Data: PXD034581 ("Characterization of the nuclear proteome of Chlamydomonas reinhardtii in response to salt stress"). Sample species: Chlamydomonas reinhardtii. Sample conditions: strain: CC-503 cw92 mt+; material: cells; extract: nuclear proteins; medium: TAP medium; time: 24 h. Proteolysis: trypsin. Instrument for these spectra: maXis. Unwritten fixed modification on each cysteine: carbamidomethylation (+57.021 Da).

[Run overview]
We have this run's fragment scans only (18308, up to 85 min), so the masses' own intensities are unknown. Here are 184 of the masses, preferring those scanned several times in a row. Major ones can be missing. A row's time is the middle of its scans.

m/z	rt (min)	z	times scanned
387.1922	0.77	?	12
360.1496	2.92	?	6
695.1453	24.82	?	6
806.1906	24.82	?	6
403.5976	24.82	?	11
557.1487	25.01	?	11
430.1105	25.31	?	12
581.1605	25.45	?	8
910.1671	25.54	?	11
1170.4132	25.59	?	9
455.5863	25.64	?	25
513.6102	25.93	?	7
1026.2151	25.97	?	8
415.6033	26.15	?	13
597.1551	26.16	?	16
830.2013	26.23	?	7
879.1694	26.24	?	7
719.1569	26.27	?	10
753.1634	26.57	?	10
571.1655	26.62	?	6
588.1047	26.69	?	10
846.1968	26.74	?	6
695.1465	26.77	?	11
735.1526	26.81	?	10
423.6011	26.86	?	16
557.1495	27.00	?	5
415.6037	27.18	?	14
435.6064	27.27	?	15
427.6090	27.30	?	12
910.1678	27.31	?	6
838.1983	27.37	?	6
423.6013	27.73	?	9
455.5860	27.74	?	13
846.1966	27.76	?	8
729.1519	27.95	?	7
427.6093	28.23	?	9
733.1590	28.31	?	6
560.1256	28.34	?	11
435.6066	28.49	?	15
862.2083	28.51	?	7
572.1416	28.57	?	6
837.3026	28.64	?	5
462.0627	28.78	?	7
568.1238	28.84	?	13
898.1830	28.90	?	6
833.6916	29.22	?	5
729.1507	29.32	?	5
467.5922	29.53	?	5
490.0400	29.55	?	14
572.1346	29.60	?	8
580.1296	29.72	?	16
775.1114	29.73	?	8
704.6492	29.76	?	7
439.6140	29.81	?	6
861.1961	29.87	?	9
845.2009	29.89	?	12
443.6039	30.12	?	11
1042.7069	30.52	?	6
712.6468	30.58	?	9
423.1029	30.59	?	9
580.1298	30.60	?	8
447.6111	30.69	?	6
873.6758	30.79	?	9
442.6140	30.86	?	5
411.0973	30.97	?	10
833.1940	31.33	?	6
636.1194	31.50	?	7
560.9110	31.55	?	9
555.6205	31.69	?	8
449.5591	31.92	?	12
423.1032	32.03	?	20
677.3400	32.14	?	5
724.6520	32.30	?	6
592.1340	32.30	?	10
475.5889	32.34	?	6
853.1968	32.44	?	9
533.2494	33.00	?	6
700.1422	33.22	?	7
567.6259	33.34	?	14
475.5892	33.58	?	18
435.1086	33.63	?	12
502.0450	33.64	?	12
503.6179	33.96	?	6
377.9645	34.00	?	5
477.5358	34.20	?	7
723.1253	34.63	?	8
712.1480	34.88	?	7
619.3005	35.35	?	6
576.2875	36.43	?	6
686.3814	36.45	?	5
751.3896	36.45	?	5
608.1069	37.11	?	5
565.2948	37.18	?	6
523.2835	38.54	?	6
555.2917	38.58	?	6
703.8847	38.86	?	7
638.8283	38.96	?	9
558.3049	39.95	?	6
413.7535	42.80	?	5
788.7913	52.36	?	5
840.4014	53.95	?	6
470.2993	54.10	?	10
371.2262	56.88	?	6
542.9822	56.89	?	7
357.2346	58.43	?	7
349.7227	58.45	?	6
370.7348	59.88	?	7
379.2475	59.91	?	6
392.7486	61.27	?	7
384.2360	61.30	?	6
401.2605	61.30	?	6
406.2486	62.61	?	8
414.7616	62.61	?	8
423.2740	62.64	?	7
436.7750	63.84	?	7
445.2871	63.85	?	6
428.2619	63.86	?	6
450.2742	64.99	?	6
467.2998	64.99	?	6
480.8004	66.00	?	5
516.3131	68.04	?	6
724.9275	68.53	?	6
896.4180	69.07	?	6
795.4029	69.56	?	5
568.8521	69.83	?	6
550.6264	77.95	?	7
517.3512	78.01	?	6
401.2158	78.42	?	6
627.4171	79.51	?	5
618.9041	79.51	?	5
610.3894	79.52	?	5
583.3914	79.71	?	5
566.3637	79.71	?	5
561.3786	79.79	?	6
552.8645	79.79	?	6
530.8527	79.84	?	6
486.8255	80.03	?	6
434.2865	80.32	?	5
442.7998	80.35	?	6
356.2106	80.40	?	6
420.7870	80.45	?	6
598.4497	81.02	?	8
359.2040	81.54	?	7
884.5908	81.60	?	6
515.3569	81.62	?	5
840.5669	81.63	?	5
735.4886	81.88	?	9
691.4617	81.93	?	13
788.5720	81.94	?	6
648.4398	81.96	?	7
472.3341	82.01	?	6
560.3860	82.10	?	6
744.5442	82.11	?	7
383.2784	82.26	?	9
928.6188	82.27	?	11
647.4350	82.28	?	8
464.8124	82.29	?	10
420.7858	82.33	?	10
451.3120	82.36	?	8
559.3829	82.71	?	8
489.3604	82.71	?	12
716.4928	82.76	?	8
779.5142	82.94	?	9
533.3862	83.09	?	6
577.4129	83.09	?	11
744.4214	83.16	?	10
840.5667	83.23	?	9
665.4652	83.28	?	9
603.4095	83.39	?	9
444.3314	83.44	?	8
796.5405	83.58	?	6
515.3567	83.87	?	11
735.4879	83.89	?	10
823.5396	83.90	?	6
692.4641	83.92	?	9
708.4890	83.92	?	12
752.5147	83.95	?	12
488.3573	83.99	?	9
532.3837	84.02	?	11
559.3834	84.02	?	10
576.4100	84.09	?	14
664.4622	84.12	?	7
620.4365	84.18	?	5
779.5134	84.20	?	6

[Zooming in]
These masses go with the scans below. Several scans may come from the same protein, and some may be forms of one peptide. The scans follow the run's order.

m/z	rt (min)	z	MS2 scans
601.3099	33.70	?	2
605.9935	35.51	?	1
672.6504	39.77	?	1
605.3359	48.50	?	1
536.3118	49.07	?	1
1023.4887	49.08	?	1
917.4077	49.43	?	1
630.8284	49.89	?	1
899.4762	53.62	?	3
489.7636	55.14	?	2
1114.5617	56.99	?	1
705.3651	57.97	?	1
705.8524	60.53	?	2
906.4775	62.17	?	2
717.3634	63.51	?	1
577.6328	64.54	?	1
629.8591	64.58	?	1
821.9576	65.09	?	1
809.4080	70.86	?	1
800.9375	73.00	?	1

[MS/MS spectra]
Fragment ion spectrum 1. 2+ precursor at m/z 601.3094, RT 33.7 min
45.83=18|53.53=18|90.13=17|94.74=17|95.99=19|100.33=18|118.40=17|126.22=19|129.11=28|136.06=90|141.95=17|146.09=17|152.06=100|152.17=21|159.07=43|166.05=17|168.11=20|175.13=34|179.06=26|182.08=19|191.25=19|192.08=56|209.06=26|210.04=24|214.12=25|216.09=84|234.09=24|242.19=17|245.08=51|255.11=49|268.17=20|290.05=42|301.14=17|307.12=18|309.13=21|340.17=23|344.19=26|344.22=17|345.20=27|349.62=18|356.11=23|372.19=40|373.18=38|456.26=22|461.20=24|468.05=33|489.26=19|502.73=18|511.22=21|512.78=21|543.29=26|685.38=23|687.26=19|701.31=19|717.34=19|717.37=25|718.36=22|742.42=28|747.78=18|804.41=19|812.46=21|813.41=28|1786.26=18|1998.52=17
Fragment ions: 461.20: y4, 717.34: y7 +KGA, 159.07: b2 +GT, 372.19: b4 +NV, 812.46: b9, 245.08: y2-NH3, 813.41: y8-NH3, 456.26: y9-H2O^2+, 255.11: b3-H2O
Sequence: GTNVIKGAAQNE
Posterior probability: 90%
Source protein: Uncharacterized protein (CHLRE_12g535851v5, A0A2K3D552)

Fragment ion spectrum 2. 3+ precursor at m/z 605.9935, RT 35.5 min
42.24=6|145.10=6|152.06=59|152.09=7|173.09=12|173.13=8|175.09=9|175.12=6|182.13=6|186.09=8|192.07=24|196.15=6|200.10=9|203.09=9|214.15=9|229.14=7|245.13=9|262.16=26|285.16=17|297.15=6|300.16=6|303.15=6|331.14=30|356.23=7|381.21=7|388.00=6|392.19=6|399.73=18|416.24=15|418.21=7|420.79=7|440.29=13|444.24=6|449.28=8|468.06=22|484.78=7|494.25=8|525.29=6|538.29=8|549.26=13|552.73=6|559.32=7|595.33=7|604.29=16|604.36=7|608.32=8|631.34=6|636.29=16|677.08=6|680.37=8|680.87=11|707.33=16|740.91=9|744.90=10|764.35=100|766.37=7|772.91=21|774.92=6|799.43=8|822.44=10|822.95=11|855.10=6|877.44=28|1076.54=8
Fragment ions: 381.21: y6^2+, 538.29: y9^2+ +GRT, 595.33: y11^2+ +GG, 680.37: y13^2+ +VA, 772.91: y15^2+ +GQ, 822.44: y16^2+ +V, 173.09: b2 +AT, 740.91: y15-CH4SO^2+, 145.10: a2, 680.87: y13^2+ isotope, 822.95: y16^2+ isotope
Sequence: ATVGQVAGGGRTEKPM(+15.99)LK
Posterior probability: 60%
Source protein: Uncharacterized protein (CHLRE_12g535851v5, A0A2K3D552), if the peptide is right

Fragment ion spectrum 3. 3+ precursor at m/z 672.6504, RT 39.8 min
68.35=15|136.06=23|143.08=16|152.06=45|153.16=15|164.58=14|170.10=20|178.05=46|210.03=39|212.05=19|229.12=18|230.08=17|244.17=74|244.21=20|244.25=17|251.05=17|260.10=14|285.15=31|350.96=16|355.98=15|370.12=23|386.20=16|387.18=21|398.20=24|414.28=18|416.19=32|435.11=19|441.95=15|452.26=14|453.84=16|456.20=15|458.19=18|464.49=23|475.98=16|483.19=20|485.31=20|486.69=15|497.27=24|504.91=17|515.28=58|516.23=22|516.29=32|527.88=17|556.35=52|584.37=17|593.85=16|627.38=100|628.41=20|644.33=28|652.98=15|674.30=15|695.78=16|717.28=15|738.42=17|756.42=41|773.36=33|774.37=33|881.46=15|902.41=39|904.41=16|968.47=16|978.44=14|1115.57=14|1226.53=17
Fragment ions: 244.17: y2 +PK, 414.28: y4 +AV, 485.31: y5 +A, 556.35: y6 +A, 627.38: y7 +A, 756.42: y8 +E, 515.28: b5, 644.33: b6 +E, 773.36: b7 +E, 387.18: b7^2+, 902.41: b8 +E, 516.23: b9^2+ +E, 738.42: y8-H2O, 968.47: y10-NH3, 164.58: b3-NH3^2+, 398.20: b4-H2O, 497.27: b5-H2O, 285.15: int. AAAA, 774.37: b7 isotope
Sequence: KSEAVEEEENDEAAAAVPK
Posterior probability: 99%
Source protein: HMG box domain-containing protein (CHLRE_11g482700v5, A0A2K3D8V1)

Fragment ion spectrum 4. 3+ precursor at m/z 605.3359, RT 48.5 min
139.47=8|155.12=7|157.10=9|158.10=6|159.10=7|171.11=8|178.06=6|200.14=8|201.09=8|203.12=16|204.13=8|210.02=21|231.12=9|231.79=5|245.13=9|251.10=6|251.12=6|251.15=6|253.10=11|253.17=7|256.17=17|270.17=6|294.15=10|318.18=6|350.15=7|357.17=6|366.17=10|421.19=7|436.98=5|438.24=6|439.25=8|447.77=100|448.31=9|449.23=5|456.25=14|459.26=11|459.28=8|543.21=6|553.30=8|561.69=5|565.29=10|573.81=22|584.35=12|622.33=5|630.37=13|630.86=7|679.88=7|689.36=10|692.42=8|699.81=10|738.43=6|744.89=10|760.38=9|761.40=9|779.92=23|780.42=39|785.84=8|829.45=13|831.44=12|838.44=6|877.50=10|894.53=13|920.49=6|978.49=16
Fragment ions: 584.35: y6, 894.53: y9 +PGR, 447.77: y9^2+, 573.81: y11^2+ +HD, 679.88: y13^2+ +VI, 779.92: y15^2+ +AE, 829.45: y16^2+ +V, 157.10: b2 +GV, 256.17: b3 +V, 456.25: b5 +AE, 920.49: b9, 877.50: y9-NH3, 439.25: y9-NH3^2+, 565.29: y11-NH3^2+, 438.24: b5-H2O, 780.42: y15^2+ isotope
Sequence: GVVAEVIHDPGRGAPLAR
Posterior probability: 90%
Source protein: Uncharacterized protein (CHLRE_12g535851v5, A0A2K3D552)

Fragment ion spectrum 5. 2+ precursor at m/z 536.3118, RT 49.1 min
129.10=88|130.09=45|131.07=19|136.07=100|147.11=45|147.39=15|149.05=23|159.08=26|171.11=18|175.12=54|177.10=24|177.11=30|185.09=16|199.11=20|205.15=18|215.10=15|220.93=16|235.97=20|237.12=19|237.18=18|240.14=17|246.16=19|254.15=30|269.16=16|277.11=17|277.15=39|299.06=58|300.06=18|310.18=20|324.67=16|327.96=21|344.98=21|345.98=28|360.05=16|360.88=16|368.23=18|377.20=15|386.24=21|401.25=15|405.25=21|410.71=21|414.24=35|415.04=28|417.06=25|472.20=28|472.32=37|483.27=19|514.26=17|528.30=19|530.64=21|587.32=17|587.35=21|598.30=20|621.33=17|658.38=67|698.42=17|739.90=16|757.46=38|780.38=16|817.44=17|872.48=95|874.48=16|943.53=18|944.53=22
Fragment ions: 175.12: y1 +R, 472.32: y4 +LLA, 587.35: y5 +D, 658.38: y6 +A, 757.46: y7 +V, 872.48: y8 +D, 943.53: y9 +A, 414.24: b4, 386.24: a4
Sequence: KADVADLLAR
Posterior probability: 99%
Source protein: Caltractin (CHLRE_06g283550v5, A0A2K3DPU8)

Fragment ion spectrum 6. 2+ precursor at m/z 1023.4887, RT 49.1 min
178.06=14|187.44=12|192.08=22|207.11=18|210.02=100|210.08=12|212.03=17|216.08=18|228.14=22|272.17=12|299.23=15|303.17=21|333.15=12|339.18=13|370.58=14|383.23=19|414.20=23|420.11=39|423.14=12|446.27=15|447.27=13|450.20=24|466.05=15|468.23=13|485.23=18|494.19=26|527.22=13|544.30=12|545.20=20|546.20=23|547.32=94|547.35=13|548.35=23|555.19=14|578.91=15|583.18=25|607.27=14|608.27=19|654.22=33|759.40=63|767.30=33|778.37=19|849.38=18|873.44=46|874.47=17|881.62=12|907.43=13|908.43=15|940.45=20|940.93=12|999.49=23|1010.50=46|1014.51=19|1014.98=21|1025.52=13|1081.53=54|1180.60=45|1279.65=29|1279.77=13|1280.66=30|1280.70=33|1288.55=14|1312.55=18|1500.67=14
Fragment ions: 446.27: y4, 547.32: y5 +T, 759.40: y7 +PD, 873.44: y8 +N, 1010.50: y9 +H, 1081.53: y10 +A, 1180.60: y11 +V, 1279.65: y12 +V, 420.11: b4, 583.18: b5 +Y, 654.22: b6 +A, 767.30: b7 +I, 1014.98: precursor-NH3^2+, 1280.66: y12 isotope
Sequence: CSGDYAIVVAHNPDTGITR
Posterior probability: 99%
Source protein: Uncharacterized protein (CHLRE_12g535851v5, A0A2K3D552)

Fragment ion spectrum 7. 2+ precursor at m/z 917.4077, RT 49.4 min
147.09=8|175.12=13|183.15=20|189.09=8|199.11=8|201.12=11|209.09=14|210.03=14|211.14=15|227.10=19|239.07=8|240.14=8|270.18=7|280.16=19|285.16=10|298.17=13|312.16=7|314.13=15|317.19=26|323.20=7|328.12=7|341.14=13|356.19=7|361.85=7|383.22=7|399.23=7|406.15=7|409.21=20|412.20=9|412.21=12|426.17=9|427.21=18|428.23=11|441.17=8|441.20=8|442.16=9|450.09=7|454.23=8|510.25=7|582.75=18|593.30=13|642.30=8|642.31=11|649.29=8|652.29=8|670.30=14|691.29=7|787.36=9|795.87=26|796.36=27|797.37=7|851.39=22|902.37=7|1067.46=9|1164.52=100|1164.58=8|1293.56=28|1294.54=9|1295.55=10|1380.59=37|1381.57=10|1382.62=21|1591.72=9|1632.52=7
Fragment ions: 175.12: y1 +R, 317.19: y3 +AA, 593.30: y5 +FE, 851.39: y7 +EE, 1067.46: y9 +TD, 1164.52: y10 +P, 582.75: y10^2+, 1293.56: y11 +E, 1380.59: y12 +S, 795.87: y14^2+ +PL, 341.14: b4, 454.23: b5 +L, 670.30: b7 +SE, 428.23: y4-H2O, 787.36: y14-NH3^2+, 652.29: b7-H2O, 642.31: a7, 183.15: int. PL-CO, 199.11: int. PT, 201.12: int. LS, 211.14: int. PL, 298.17: int. PLS
Sequence: GGEPLSEPTDEEFEAAR
Posterior probability: 99%
Source protein: J domain-containing protein (CHLRE_09g389550v5, A0A2K3DDL2)

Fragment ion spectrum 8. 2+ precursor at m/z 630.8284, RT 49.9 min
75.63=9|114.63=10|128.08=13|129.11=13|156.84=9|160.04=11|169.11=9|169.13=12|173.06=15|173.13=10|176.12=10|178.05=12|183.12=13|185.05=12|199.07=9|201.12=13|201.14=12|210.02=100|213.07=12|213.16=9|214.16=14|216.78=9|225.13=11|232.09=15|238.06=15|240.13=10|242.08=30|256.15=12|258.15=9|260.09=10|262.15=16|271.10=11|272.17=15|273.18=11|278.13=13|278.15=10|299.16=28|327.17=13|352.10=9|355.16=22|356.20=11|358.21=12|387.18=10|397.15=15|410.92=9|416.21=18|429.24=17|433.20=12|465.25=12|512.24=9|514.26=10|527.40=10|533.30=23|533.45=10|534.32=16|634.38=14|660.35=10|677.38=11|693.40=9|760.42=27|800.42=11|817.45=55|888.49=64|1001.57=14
Fragment ions: 262.15: y2 +SR, 533.30: y5 +SAL, 760.42: y7 +QV, 817.45: y8 +G, 888.49: y9 +A, 1001.57: y10 +L, 173.06: b2 +GD, 358.21: y3-NH3, 429.24: y4-NH3, 800.42: y8-NH3, 242.08: b3-H2O, 355.16: b4-H2O, 232.09: a3
Sequence: GDSLAGQVSALSR
Posterior probability: 99%
Source protein: Uncharacterized protein (CHLRE_06g307250v5, A0A2K3DRE9)

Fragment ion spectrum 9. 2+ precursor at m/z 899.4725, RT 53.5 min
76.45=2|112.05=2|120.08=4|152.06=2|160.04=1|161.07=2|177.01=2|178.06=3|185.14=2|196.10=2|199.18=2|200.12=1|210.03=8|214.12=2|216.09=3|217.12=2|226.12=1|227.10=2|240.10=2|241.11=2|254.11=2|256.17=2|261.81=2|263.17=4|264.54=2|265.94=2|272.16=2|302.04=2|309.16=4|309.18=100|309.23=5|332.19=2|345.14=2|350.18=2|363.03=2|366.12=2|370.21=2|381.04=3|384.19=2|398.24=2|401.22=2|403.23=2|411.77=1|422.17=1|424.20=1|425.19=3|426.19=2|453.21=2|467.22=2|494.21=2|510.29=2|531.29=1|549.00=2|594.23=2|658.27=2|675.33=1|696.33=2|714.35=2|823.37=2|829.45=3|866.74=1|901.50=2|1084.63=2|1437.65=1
Fragment ions: 332.19: y3 +NAK, 403.23: y4 +A, 531.29: y5 +Q, 829.45: y8 +AVQ, 714.35: b7, 426.19: b4-H2O, 696.33: b7-H2O
Sequence: VSQEQAALAAAVQQANAK
Posterior probability: 90%
Source protein: Uncharacterized protein (CHLRE_06g307250v5, A0A2K3DRE9)

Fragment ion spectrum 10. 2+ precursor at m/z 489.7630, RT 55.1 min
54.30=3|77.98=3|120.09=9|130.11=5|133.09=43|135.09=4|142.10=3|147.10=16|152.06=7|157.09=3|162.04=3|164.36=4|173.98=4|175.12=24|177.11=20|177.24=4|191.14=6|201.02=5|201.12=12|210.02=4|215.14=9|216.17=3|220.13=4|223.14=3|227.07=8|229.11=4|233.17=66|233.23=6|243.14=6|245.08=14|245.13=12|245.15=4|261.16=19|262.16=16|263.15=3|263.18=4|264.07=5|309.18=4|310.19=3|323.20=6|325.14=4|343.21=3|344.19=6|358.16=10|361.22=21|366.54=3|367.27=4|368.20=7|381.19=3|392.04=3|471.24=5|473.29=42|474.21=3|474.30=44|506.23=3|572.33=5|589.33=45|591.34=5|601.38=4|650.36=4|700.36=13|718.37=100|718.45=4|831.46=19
Fragment ions: 175.12: y1 +R, 262.16: y2 +S, 361.22: y3 +V, 474.30: y4 +L, 589.33: y5 +D, 718.37: y6 +E, 831.46: y7 +L, 261.16: b2 +FL, 245.13: y2-NH3, 343.21: y3-H2O, 344.19: y3-NH3, 700.36: y6-H2O, 233.17: a2, 215.14: int. LE-CO, 243.14: int. LE, 245.08: int. ED, 358.16: int. LED
Sequence: FLEDLVSR
Posterior probability: 99%
Source protein: Uncharacterized protein (CHLRE_06g307250v5, A0A2K3DRE9)

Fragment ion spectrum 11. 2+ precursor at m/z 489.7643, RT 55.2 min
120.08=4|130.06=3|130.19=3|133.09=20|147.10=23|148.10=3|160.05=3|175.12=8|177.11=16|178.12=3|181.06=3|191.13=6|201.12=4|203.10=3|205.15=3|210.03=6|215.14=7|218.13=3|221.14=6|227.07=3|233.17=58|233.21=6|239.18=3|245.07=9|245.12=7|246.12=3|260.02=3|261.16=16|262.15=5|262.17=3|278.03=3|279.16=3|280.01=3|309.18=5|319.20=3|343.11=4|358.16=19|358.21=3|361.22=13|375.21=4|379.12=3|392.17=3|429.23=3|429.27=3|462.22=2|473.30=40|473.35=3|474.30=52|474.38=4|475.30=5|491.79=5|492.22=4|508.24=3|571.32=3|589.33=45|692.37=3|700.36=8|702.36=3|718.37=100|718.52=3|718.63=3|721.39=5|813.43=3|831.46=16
The same precursor as scan 10 and at about the same time. The peaks in common include scan 10's b2, y1, y2, y3, y4, y5, y6 and y7.
Fragment ions: 175.12: y1 +R, 262.15: y2 +S, 361.22: y3 +V, 474.30: y4 +L, 589.33: y5 +D, 718.37: y6 +E, 831.46: y7 +L, 261.16: b2 +FL, 245.12: y2-NH3, 571.32: y5-H2O, 700.36: y6-H2O, 233.17: a2, 120.08: imm F
Sequence: FLEDLVSR
Posterior probability: 99%
Source protein: Uncharacterized protein (CHLRE_06g307250v5, A0A2K3DRE9)

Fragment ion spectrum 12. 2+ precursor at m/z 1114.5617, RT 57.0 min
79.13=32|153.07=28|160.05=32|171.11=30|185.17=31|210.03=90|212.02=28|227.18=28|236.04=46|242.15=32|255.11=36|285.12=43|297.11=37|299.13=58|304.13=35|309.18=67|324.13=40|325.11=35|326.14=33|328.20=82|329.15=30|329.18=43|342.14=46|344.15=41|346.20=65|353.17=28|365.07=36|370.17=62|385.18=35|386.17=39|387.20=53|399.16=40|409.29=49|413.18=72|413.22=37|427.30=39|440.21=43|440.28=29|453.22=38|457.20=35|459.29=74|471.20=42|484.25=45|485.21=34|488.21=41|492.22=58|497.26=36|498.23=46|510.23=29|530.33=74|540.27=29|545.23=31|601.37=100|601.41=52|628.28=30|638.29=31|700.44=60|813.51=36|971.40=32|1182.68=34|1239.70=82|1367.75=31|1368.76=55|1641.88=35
Fragment ions: 346.20: y3 +QAK, 459.29: y4 +I, 530.33: y5 +A, 601.37: y6 +A, 700.44: y7 +V, 813.51: y8 +L, 1182.68: y12, 1239.70: y13 +G, 1367.75: y15 +GA, 328.20: y3-H2O, 329.18: y3-NH3, 285.12: b4-H2O, 413.18: b6-H2O, 628.28: b9-H2O, 971.40: b14-H2O, 299.13: int. PSN
Sequence: SASGAGASGSGAGAGPSNALVAAIQAK
Posterior probability: 90%
Source protein: J domain-containing protein (CHLRE_09g389550v5, A0A2K3DDL2)

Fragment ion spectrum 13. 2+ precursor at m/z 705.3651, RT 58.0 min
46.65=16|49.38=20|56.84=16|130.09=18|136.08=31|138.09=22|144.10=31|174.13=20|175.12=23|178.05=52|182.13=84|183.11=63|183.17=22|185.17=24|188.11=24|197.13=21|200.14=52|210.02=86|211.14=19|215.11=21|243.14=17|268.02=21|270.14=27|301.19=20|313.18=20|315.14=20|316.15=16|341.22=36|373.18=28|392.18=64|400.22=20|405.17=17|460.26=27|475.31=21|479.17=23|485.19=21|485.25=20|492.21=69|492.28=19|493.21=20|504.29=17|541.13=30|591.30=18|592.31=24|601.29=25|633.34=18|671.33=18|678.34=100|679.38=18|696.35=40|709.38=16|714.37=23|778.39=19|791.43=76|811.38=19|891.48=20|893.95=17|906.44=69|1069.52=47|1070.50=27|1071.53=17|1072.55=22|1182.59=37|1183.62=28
Fragment ions: 678.34: y6, 791.43: y7 +L, 1069.52: y9 +YD, 1182.59: y10 +L, 341.22: b3 +QVL, 504.29: b4 +Y, 906.44: b8, 400.22: y3-NH3, 601.29: b5-H2O, 200.14: a2, 392.18: int. LYD, 136.08: imm Y
Sequence: QVLYDLSSSLER
Posterior probability: 99%
Source protein: Uncharacterized protein (CHLRE_01g019200v5, A0A2K3E5Y2)

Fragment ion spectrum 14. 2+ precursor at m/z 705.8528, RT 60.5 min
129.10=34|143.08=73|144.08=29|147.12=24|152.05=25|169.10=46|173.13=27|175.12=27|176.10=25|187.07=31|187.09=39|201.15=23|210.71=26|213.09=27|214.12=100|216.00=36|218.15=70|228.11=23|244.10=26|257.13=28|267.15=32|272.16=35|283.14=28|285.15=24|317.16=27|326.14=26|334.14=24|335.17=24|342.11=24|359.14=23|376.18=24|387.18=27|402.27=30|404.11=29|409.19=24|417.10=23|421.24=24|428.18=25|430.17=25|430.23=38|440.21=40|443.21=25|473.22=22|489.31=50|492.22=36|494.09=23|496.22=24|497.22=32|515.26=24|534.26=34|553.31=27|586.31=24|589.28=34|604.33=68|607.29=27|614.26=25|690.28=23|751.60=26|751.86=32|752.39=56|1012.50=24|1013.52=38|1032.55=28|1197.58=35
Fragment ions: 147.12: y1 +K, 218.15: y2 +A, 402.27: y4 +LA, 489.31: y5 +S, 604.33: y6 +D, 1012.50: y9 +NFF, 1197.58: y11 +AN, 143.08: b2 +AA, 214.12: b3 +A, 129.10: y1-H2O, 272.16: y3-NH3, 586.31: y6-H2O, 267.15: b4-H2O, 496.22: b6-NH3, 409.19: int. NFF
Sequence: AAAANNFFDSLAAK
Posterior probability: 99%
Source protein: J domain-containing protein (CHLRE_09g389550v5, A0A2K3DDL2)

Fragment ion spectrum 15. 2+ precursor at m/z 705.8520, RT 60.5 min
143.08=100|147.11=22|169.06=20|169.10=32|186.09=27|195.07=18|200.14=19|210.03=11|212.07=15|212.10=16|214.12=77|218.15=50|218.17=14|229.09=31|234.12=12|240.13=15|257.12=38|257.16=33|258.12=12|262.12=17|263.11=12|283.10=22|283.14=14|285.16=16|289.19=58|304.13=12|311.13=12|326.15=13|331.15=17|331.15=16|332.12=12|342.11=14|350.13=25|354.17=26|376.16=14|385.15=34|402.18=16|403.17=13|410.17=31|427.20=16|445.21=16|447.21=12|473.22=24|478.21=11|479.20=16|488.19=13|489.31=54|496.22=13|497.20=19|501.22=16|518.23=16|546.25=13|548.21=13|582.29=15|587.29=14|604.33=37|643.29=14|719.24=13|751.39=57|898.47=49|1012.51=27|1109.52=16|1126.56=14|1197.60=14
The same precursor as scan 14 and at about the same time. Shared peaks include that scan's b2, b3, y1, y2, y5, y6, y9 and y11.
Fragment ions: 147.11: y1 +K, 218.15: y2 +A, 289.19: y3 +A, 489.31: y5 +SL, 604.33: y6 +D, 751.39: y7 +F, 898.47: y8 +F, 1012.51: y9 +N, 1126.56: y10 +N, 1197.60: y11 +A, 143.08: b2 +AA, 214.12: b3 +A, 285.16: b4 +A, 200.14: y2-H2O, 1109.52: y10-NH3, 496.22: b6-NH3, 643.29: b7-NH3, 257.16: a4, 186.09: int. AN, 229.09: int. NN, 234.12: int. NF-CO, 257.12: int. AAN, 262.12: int. NF, 350.13: int. FDS, 410.17: int. FFD, 497.20: int. FFDS
Sequence: AAAANNFFDSLAAK
Posterior probability: 99%
Source protein: J domain-containing protein (CHLRE_09g389550v5, A0A2K3DDL2)

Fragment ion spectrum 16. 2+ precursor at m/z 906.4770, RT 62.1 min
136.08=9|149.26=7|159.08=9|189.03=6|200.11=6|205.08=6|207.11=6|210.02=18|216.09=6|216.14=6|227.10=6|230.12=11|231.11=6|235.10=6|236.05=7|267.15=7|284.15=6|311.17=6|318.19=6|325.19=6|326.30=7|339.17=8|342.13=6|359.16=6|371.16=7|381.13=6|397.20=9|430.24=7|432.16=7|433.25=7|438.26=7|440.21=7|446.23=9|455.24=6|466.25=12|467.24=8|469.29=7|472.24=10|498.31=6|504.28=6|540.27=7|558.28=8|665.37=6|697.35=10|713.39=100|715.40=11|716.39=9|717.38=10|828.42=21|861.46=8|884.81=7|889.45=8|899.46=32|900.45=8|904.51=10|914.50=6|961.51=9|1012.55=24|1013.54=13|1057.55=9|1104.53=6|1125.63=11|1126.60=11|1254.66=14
Fragment ions: 446.23: y4, 713.39: y7 +PAV, 828.42: y8 +D, 899.46: y9 +A, 1012.55: y10 +L, 1125.63: y11 +L, 1254.66: y12 +E, 558.28: b6, 311.17: b4-H2O, 540.27: b6-H2O
Sequence: GASITQELLADPAVEAAR
Posterior probability: 90%
Source protein: Fcf2 pre-rRNA processing C-terminal domain-containing protein (CHLRE_03g194150v5, A8IWK7)

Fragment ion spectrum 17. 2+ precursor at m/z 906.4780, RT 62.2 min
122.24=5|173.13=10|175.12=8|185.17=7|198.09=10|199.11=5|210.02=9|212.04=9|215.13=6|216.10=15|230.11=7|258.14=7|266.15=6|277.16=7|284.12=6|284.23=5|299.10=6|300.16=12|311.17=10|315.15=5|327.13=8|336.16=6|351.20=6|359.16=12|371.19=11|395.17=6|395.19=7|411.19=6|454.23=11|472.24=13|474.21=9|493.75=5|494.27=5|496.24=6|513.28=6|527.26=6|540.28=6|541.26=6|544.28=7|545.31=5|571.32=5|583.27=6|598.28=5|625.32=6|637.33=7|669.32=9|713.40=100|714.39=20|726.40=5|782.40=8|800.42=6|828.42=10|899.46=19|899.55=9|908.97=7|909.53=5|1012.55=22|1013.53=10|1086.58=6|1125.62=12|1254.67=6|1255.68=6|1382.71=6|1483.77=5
Same precursor as scan 16 and at about the same time. Recurring here: scan 16's y7, y8, y9, y10, y11 and y12.
Fragment ions: 175.12: y1 +R, 545.31: y5, 713.40: y7 +PA, 828.42: y8 +D, 899.46: y9 +A, 1012.55: y10 +L, 1125.62: y11 +L, 1254.67: y12 +E, 1382.71: y13 +Q, 1483.77: y14 +T, 216.10: b3 +GAS, 800.42: b8, 300.16: y3-NH3, 198.09: b3-H2O, 311.17: b4-H2O, 540.28: b6-H2O, 541.26: b6-NH3, 669.32: b7-H2O, 782.40: b8-H2O, 230.11: int. TQ, 284.12: int. ADP, 359.16: int. TQE, 371.19: int. QEL, 472.24: int. ITQE, 1255.68: y12 isotope
Sequence: GASITQELLADPAVEAAR
Posterior probability: 99%
Source protein: Fcf2 pre-rRNA processing C-terminal domain-containing protein (CHLRE_03g194150v5, A8IWK7)

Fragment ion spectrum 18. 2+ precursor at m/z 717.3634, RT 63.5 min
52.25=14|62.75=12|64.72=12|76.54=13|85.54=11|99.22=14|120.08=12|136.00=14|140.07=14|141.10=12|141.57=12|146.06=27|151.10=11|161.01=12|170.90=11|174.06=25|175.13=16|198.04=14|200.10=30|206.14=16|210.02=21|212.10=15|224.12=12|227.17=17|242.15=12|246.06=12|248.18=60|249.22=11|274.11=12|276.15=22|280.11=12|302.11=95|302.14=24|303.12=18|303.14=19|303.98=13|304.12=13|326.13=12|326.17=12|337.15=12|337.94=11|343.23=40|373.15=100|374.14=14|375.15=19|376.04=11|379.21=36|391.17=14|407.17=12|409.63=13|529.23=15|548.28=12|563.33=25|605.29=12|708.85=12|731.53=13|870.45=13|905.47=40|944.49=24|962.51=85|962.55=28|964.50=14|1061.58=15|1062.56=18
Fragment ions: 379.21: y3 +FGR, 563.33: y5 +LA, 905.47: y9, 962.51: y10 +G, 1061.58: y11 +V, 174.06: b1 +(+42.01)-M, 302.11: b2 +Q, 373.15: b3 +A, 529.23: b5 +VG, 944.49: y10-H2O, 146.06: a1, 708.85: precursor-NH3^2+, 212.10: int. GPG, 120.08: imm F
Sequence: (+42.01)-MQAVGPGSTLAFGR
Posterior probability: 99%
Source protein: Caltractin (CHLRE_06g283550v5, A0A2K3DPU8)

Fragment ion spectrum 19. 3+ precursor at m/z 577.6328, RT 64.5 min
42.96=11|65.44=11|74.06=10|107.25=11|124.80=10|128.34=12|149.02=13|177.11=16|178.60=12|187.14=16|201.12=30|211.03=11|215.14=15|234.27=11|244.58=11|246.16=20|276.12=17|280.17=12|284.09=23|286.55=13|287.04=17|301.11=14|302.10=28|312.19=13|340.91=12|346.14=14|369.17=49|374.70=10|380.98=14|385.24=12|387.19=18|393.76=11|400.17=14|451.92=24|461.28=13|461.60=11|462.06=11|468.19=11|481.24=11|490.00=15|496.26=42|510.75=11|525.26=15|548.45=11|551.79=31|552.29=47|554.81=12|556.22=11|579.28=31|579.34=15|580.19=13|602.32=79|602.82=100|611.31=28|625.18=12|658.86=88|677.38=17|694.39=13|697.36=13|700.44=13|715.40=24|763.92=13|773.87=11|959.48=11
Fragment ions: 246.16: y2 +AR, 551.79: y9^2+, 602.32: y10^2+ +T, 658.86: y11^2+ +L, 715.40: y12^2+ +I, 302.10: b3 +EGD, 763.92: y13-H2O^2+, 284.09: b3-H2O, 611.31: b6-H2O, 602.82: y10^2+ isotope
Sequence: EGDILTLLESEREAR
Posterior probability: 85%
Source protein: 40S ribosomal protein S28 (CHLRE_12g510450v5, A0A2K3D2K9)

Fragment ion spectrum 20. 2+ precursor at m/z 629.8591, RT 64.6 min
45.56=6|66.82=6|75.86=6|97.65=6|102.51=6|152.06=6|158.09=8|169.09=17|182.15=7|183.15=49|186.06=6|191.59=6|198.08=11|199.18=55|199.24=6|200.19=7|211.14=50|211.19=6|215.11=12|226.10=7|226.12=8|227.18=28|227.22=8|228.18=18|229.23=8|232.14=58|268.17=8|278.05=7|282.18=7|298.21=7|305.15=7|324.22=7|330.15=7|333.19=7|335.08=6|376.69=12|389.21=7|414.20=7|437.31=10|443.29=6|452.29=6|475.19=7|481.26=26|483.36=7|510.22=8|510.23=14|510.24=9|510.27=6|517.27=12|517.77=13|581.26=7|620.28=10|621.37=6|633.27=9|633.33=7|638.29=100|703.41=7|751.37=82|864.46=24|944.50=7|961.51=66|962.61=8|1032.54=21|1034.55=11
Fragment ions: 232.14: y2 +GR, 510.23: y4 +YD, 581.26: y5 +A, 638.29: y6 +G, 751.37: y7 +L, 864.46: y8 +L, 961.51: y9 +P, 481.26: y9^2+, 1032.54: y10 +A, 227.18: b2 +LL, 298.21: b3 +A, 158.09: y1-NH3, 215.11: y2-NH3, 330.15: y3-NH3, 620.28: y6-H2O, 944.50: y9-NH3, 199.18: a2, 183.15: int. PL-CO, 211.14: int. PL, 282.18: int. LAP, 452.29: int. PLLGA
Sequence: LLAPLLGAYDGR
Posterior probability: 99%
Source protein: Uncharacterized protein (CHLRE_06g307250v5, A0A2K3DRE9)

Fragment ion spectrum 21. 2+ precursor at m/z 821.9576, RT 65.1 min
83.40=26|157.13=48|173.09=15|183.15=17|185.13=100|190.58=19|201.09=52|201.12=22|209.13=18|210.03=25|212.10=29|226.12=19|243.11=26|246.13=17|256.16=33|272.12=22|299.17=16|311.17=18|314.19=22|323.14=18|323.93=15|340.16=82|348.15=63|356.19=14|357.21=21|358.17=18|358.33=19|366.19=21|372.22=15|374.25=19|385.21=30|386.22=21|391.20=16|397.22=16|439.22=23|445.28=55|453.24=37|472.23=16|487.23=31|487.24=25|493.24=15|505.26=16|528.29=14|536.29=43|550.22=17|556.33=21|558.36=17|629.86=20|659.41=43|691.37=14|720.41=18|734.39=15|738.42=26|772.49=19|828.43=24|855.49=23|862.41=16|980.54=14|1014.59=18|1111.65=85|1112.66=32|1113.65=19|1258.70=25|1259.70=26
Fragment ions: 374.25: y3 +NLK, 445.28: y4 +A, 558.36: y5 +L, 659.41: y6 +T, 772.49: y7 +I, 1014.59: y9 +NQ, 1111.65: y10 +P, 556.33: y10^2+, 1258.70: y11 +F, 629.86: y11^2+, 185.13: b2 +AL, 256.16: b3 +A, 385.21: b4 +E, 357.21: y3-NH3, 157.13: a2, 299.17: int. LAN, 340.16: int. PNQ, 348.15: int. AEF, 356.19: int. NQI, 453.24: int. PNQI, 487.23: int. FPNQ, 1259.70: y11 isotope
Sequence: ALAEFPNQITLANLK
Posterior probability: 99%
Source protein: Crossover junction endonuclease MUS81-like HHH domain-containing protein (CHLRE_09g388726v5, A0A2K3DDZ0)

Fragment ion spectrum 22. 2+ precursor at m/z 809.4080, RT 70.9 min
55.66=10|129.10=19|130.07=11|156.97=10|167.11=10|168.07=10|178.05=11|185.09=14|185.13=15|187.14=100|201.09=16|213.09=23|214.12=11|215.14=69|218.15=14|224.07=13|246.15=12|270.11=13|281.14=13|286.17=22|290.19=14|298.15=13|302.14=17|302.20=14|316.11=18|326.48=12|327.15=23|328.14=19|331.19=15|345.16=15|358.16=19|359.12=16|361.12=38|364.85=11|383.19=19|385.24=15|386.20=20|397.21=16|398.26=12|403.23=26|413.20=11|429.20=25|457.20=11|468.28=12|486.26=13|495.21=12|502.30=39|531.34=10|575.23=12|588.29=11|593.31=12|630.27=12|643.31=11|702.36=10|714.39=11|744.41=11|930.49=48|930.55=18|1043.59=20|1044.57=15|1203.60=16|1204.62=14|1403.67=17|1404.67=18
Fragment ions: 218.15: y2 +AK, 403.23: y4 +NA, 502.30: y5 +V, 930.49: y9, 1043.59: y10 +L, 1203.60: y11 +C, 1403.67: y13 +AE, 702.36: y13^2+, 215.14: b2 +TI, 286.17: b3 +A, 129.10: y1-H2O, 386.20: y4-NH3, 593.31: y11-H2O^2+, 397.21: b4-H2O, 187.14: a2, 345.16: int. CLA, 358.16: int. DEL, 361.12: int. AEC, 429.20: int. LADE, 1404.67: y13 isotope
Sequence: TIAECLADELVNAAK
Posterior probability: 99%
Source protein: Small ribosomal subunit protein uS7 domain-containing protein (CHLRE_06g290950v5, A0A2K3DQA6)

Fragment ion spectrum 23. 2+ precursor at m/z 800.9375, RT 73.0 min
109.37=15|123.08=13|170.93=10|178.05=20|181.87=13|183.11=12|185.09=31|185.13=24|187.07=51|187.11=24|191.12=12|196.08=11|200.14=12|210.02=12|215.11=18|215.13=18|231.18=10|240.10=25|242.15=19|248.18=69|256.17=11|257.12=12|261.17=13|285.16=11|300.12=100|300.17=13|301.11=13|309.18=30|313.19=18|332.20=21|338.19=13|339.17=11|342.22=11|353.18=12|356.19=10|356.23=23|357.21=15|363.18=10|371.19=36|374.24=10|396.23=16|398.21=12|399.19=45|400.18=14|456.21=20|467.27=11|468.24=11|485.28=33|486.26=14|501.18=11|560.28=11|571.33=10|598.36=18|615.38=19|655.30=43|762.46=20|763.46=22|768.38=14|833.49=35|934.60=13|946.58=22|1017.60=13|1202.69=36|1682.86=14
Fragment ions: 374.24: y3 +QVK, 615.38: y5 +LQ, 762.46: y6 +F, 833.49: y7 +A, 946.58: y8 +L, 1017.60: y9 +A, 1202.69: y11 +GQ, 185.09: b2 +(+42.01)-AA, 300.12: b3 +D, 399.19: b4 +V, 456.21: b5 +G, 655.30: b7 +QA, 768.38: b8 +L, 356.23: y3-H2O, 357.21: y3-NH3, 485.28: y4-NH3, 598.36: y5-NH3, 256.17: int. ALA, 313.19: int. QAL, 332.20: int. LAF, 400.18: int. DVGQ
Sequence: (+42.01)-AADVGQALAFLQQVK
Posterior probability: 99%
Source protein: Flagellar radial spoke protein 6 (RSP6, Q01657)

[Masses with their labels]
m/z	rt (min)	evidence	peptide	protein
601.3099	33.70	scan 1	GTNVIKGAAQNE	Uncharacterized protein (A0A2K3D552)
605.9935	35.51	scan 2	ATVGQVAGGGRTEKPM(+15.99)LK (uncertain)	Uncharacterized protein (A0A2K3D552), if the peptide is right
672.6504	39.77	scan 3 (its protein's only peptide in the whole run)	KSEAVEEEENDEAAAAVPK	HMG box domain-containing protein (A0A2K3D8V1) (rests on one peptide)
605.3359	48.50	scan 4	GVVAEVIHDPGRGAPLAR	Uncharacterized protein (A0A2K3D552)
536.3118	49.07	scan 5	KADVADLLAR	Caltractin (A0A2K3DPU8)
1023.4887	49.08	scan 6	CSGDYAIVVAHNPDTGITR	Uncharacterized protein (A0A2K3D552)
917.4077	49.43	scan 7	GGEPLSEPTDEEFEAAR	J domain-containing protein (A0A2K3DDL2)
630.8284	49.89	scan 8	GDSLAGQVSALSR	Uncharacterized protein (A0A2K3DRE9)
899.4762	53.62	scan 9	VSQEQAALAAAVQQANAK	Uncharacterized protein (A0A2K3DRE9)
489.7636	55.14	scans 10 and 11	FLEDLVSR	Uncharacterized protein (A0A2K3DRE9)
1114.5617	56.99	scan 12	SASGAGASGSGAGAGPSNALVAAIQAK	J domain-containing protein (A0A2K3DDL2)
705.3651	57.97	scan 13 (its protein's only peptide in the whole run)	QVLYDLSSSLER	Uncharacterized protein (A0A2K3E5Y2) (rests on one peptide)
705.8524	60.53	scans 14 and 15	AAAANNFFDSLAAK	J domain-containing protein (A0A2K3DDL2)
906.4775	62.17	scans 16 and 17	GASITQELLADPAVEAAR	Fcf2 pre-rRNA processing C-terminal domain-containing protein (A8IWK7)
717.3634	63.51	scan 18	(+42.01)-MQAVGPGSTLAFGR	Caltractin (A0A2K3DPU8)
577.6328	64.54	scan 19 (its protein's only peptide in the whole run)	EGDILTLLESEREAR	40S ribosomal protein S28 (A0A2K3D2K9) (rests on one peptide)
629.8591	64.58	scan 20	LLAPLLGAYDGR	Uncharacterized protein (A0A2K3DRE9)
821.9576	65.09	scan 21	ALAEFPNQITLANLK	Crossover junction endonuclease MUS81-like HHH domain-containing protein (A0A2K3DDZ0)
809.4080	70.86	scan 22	TIAECLADELVNAAK	Small ribosomal subunit protein uS7 domain-containing protein (A0A2K3DQA6)
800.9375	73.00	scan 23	(+42.01)-AADVGQALAFLQQVK	RSP6

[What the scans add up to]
- Scans 1, 4 and 6: 3 peptides of Uncharacterized protein (CHLRE_12g535851v5, A0A2K3D552). These scans cover residues 71-88, 157-175 and 276-287 of its 287 residues. Scan 2 may belong here too.
- Scans 5 and 18: 2 peptides of Caltractin (CHLRE_06g283550v5, A0A2K3DPU8). These scans cover residues 1-14 and 67-76 of its 168 residues.
- Scans 7, 12, 14 and 15: 3 peptides of J domain-containing protein (CHLRE_09g389550v5, A0A2K3DDL2). These scans cover residues 185-211, 213-226 and 247-263 of its 421 residues.
- Scans 8, 9, 10, 11 and 20: 4 peptides of Uncharacterized protein (CHLRE_06g307250v5, A0A2K3DRE9). These scans cover residues 446-453, 534-545, 664-681 and 773-785 of its 1285 residues.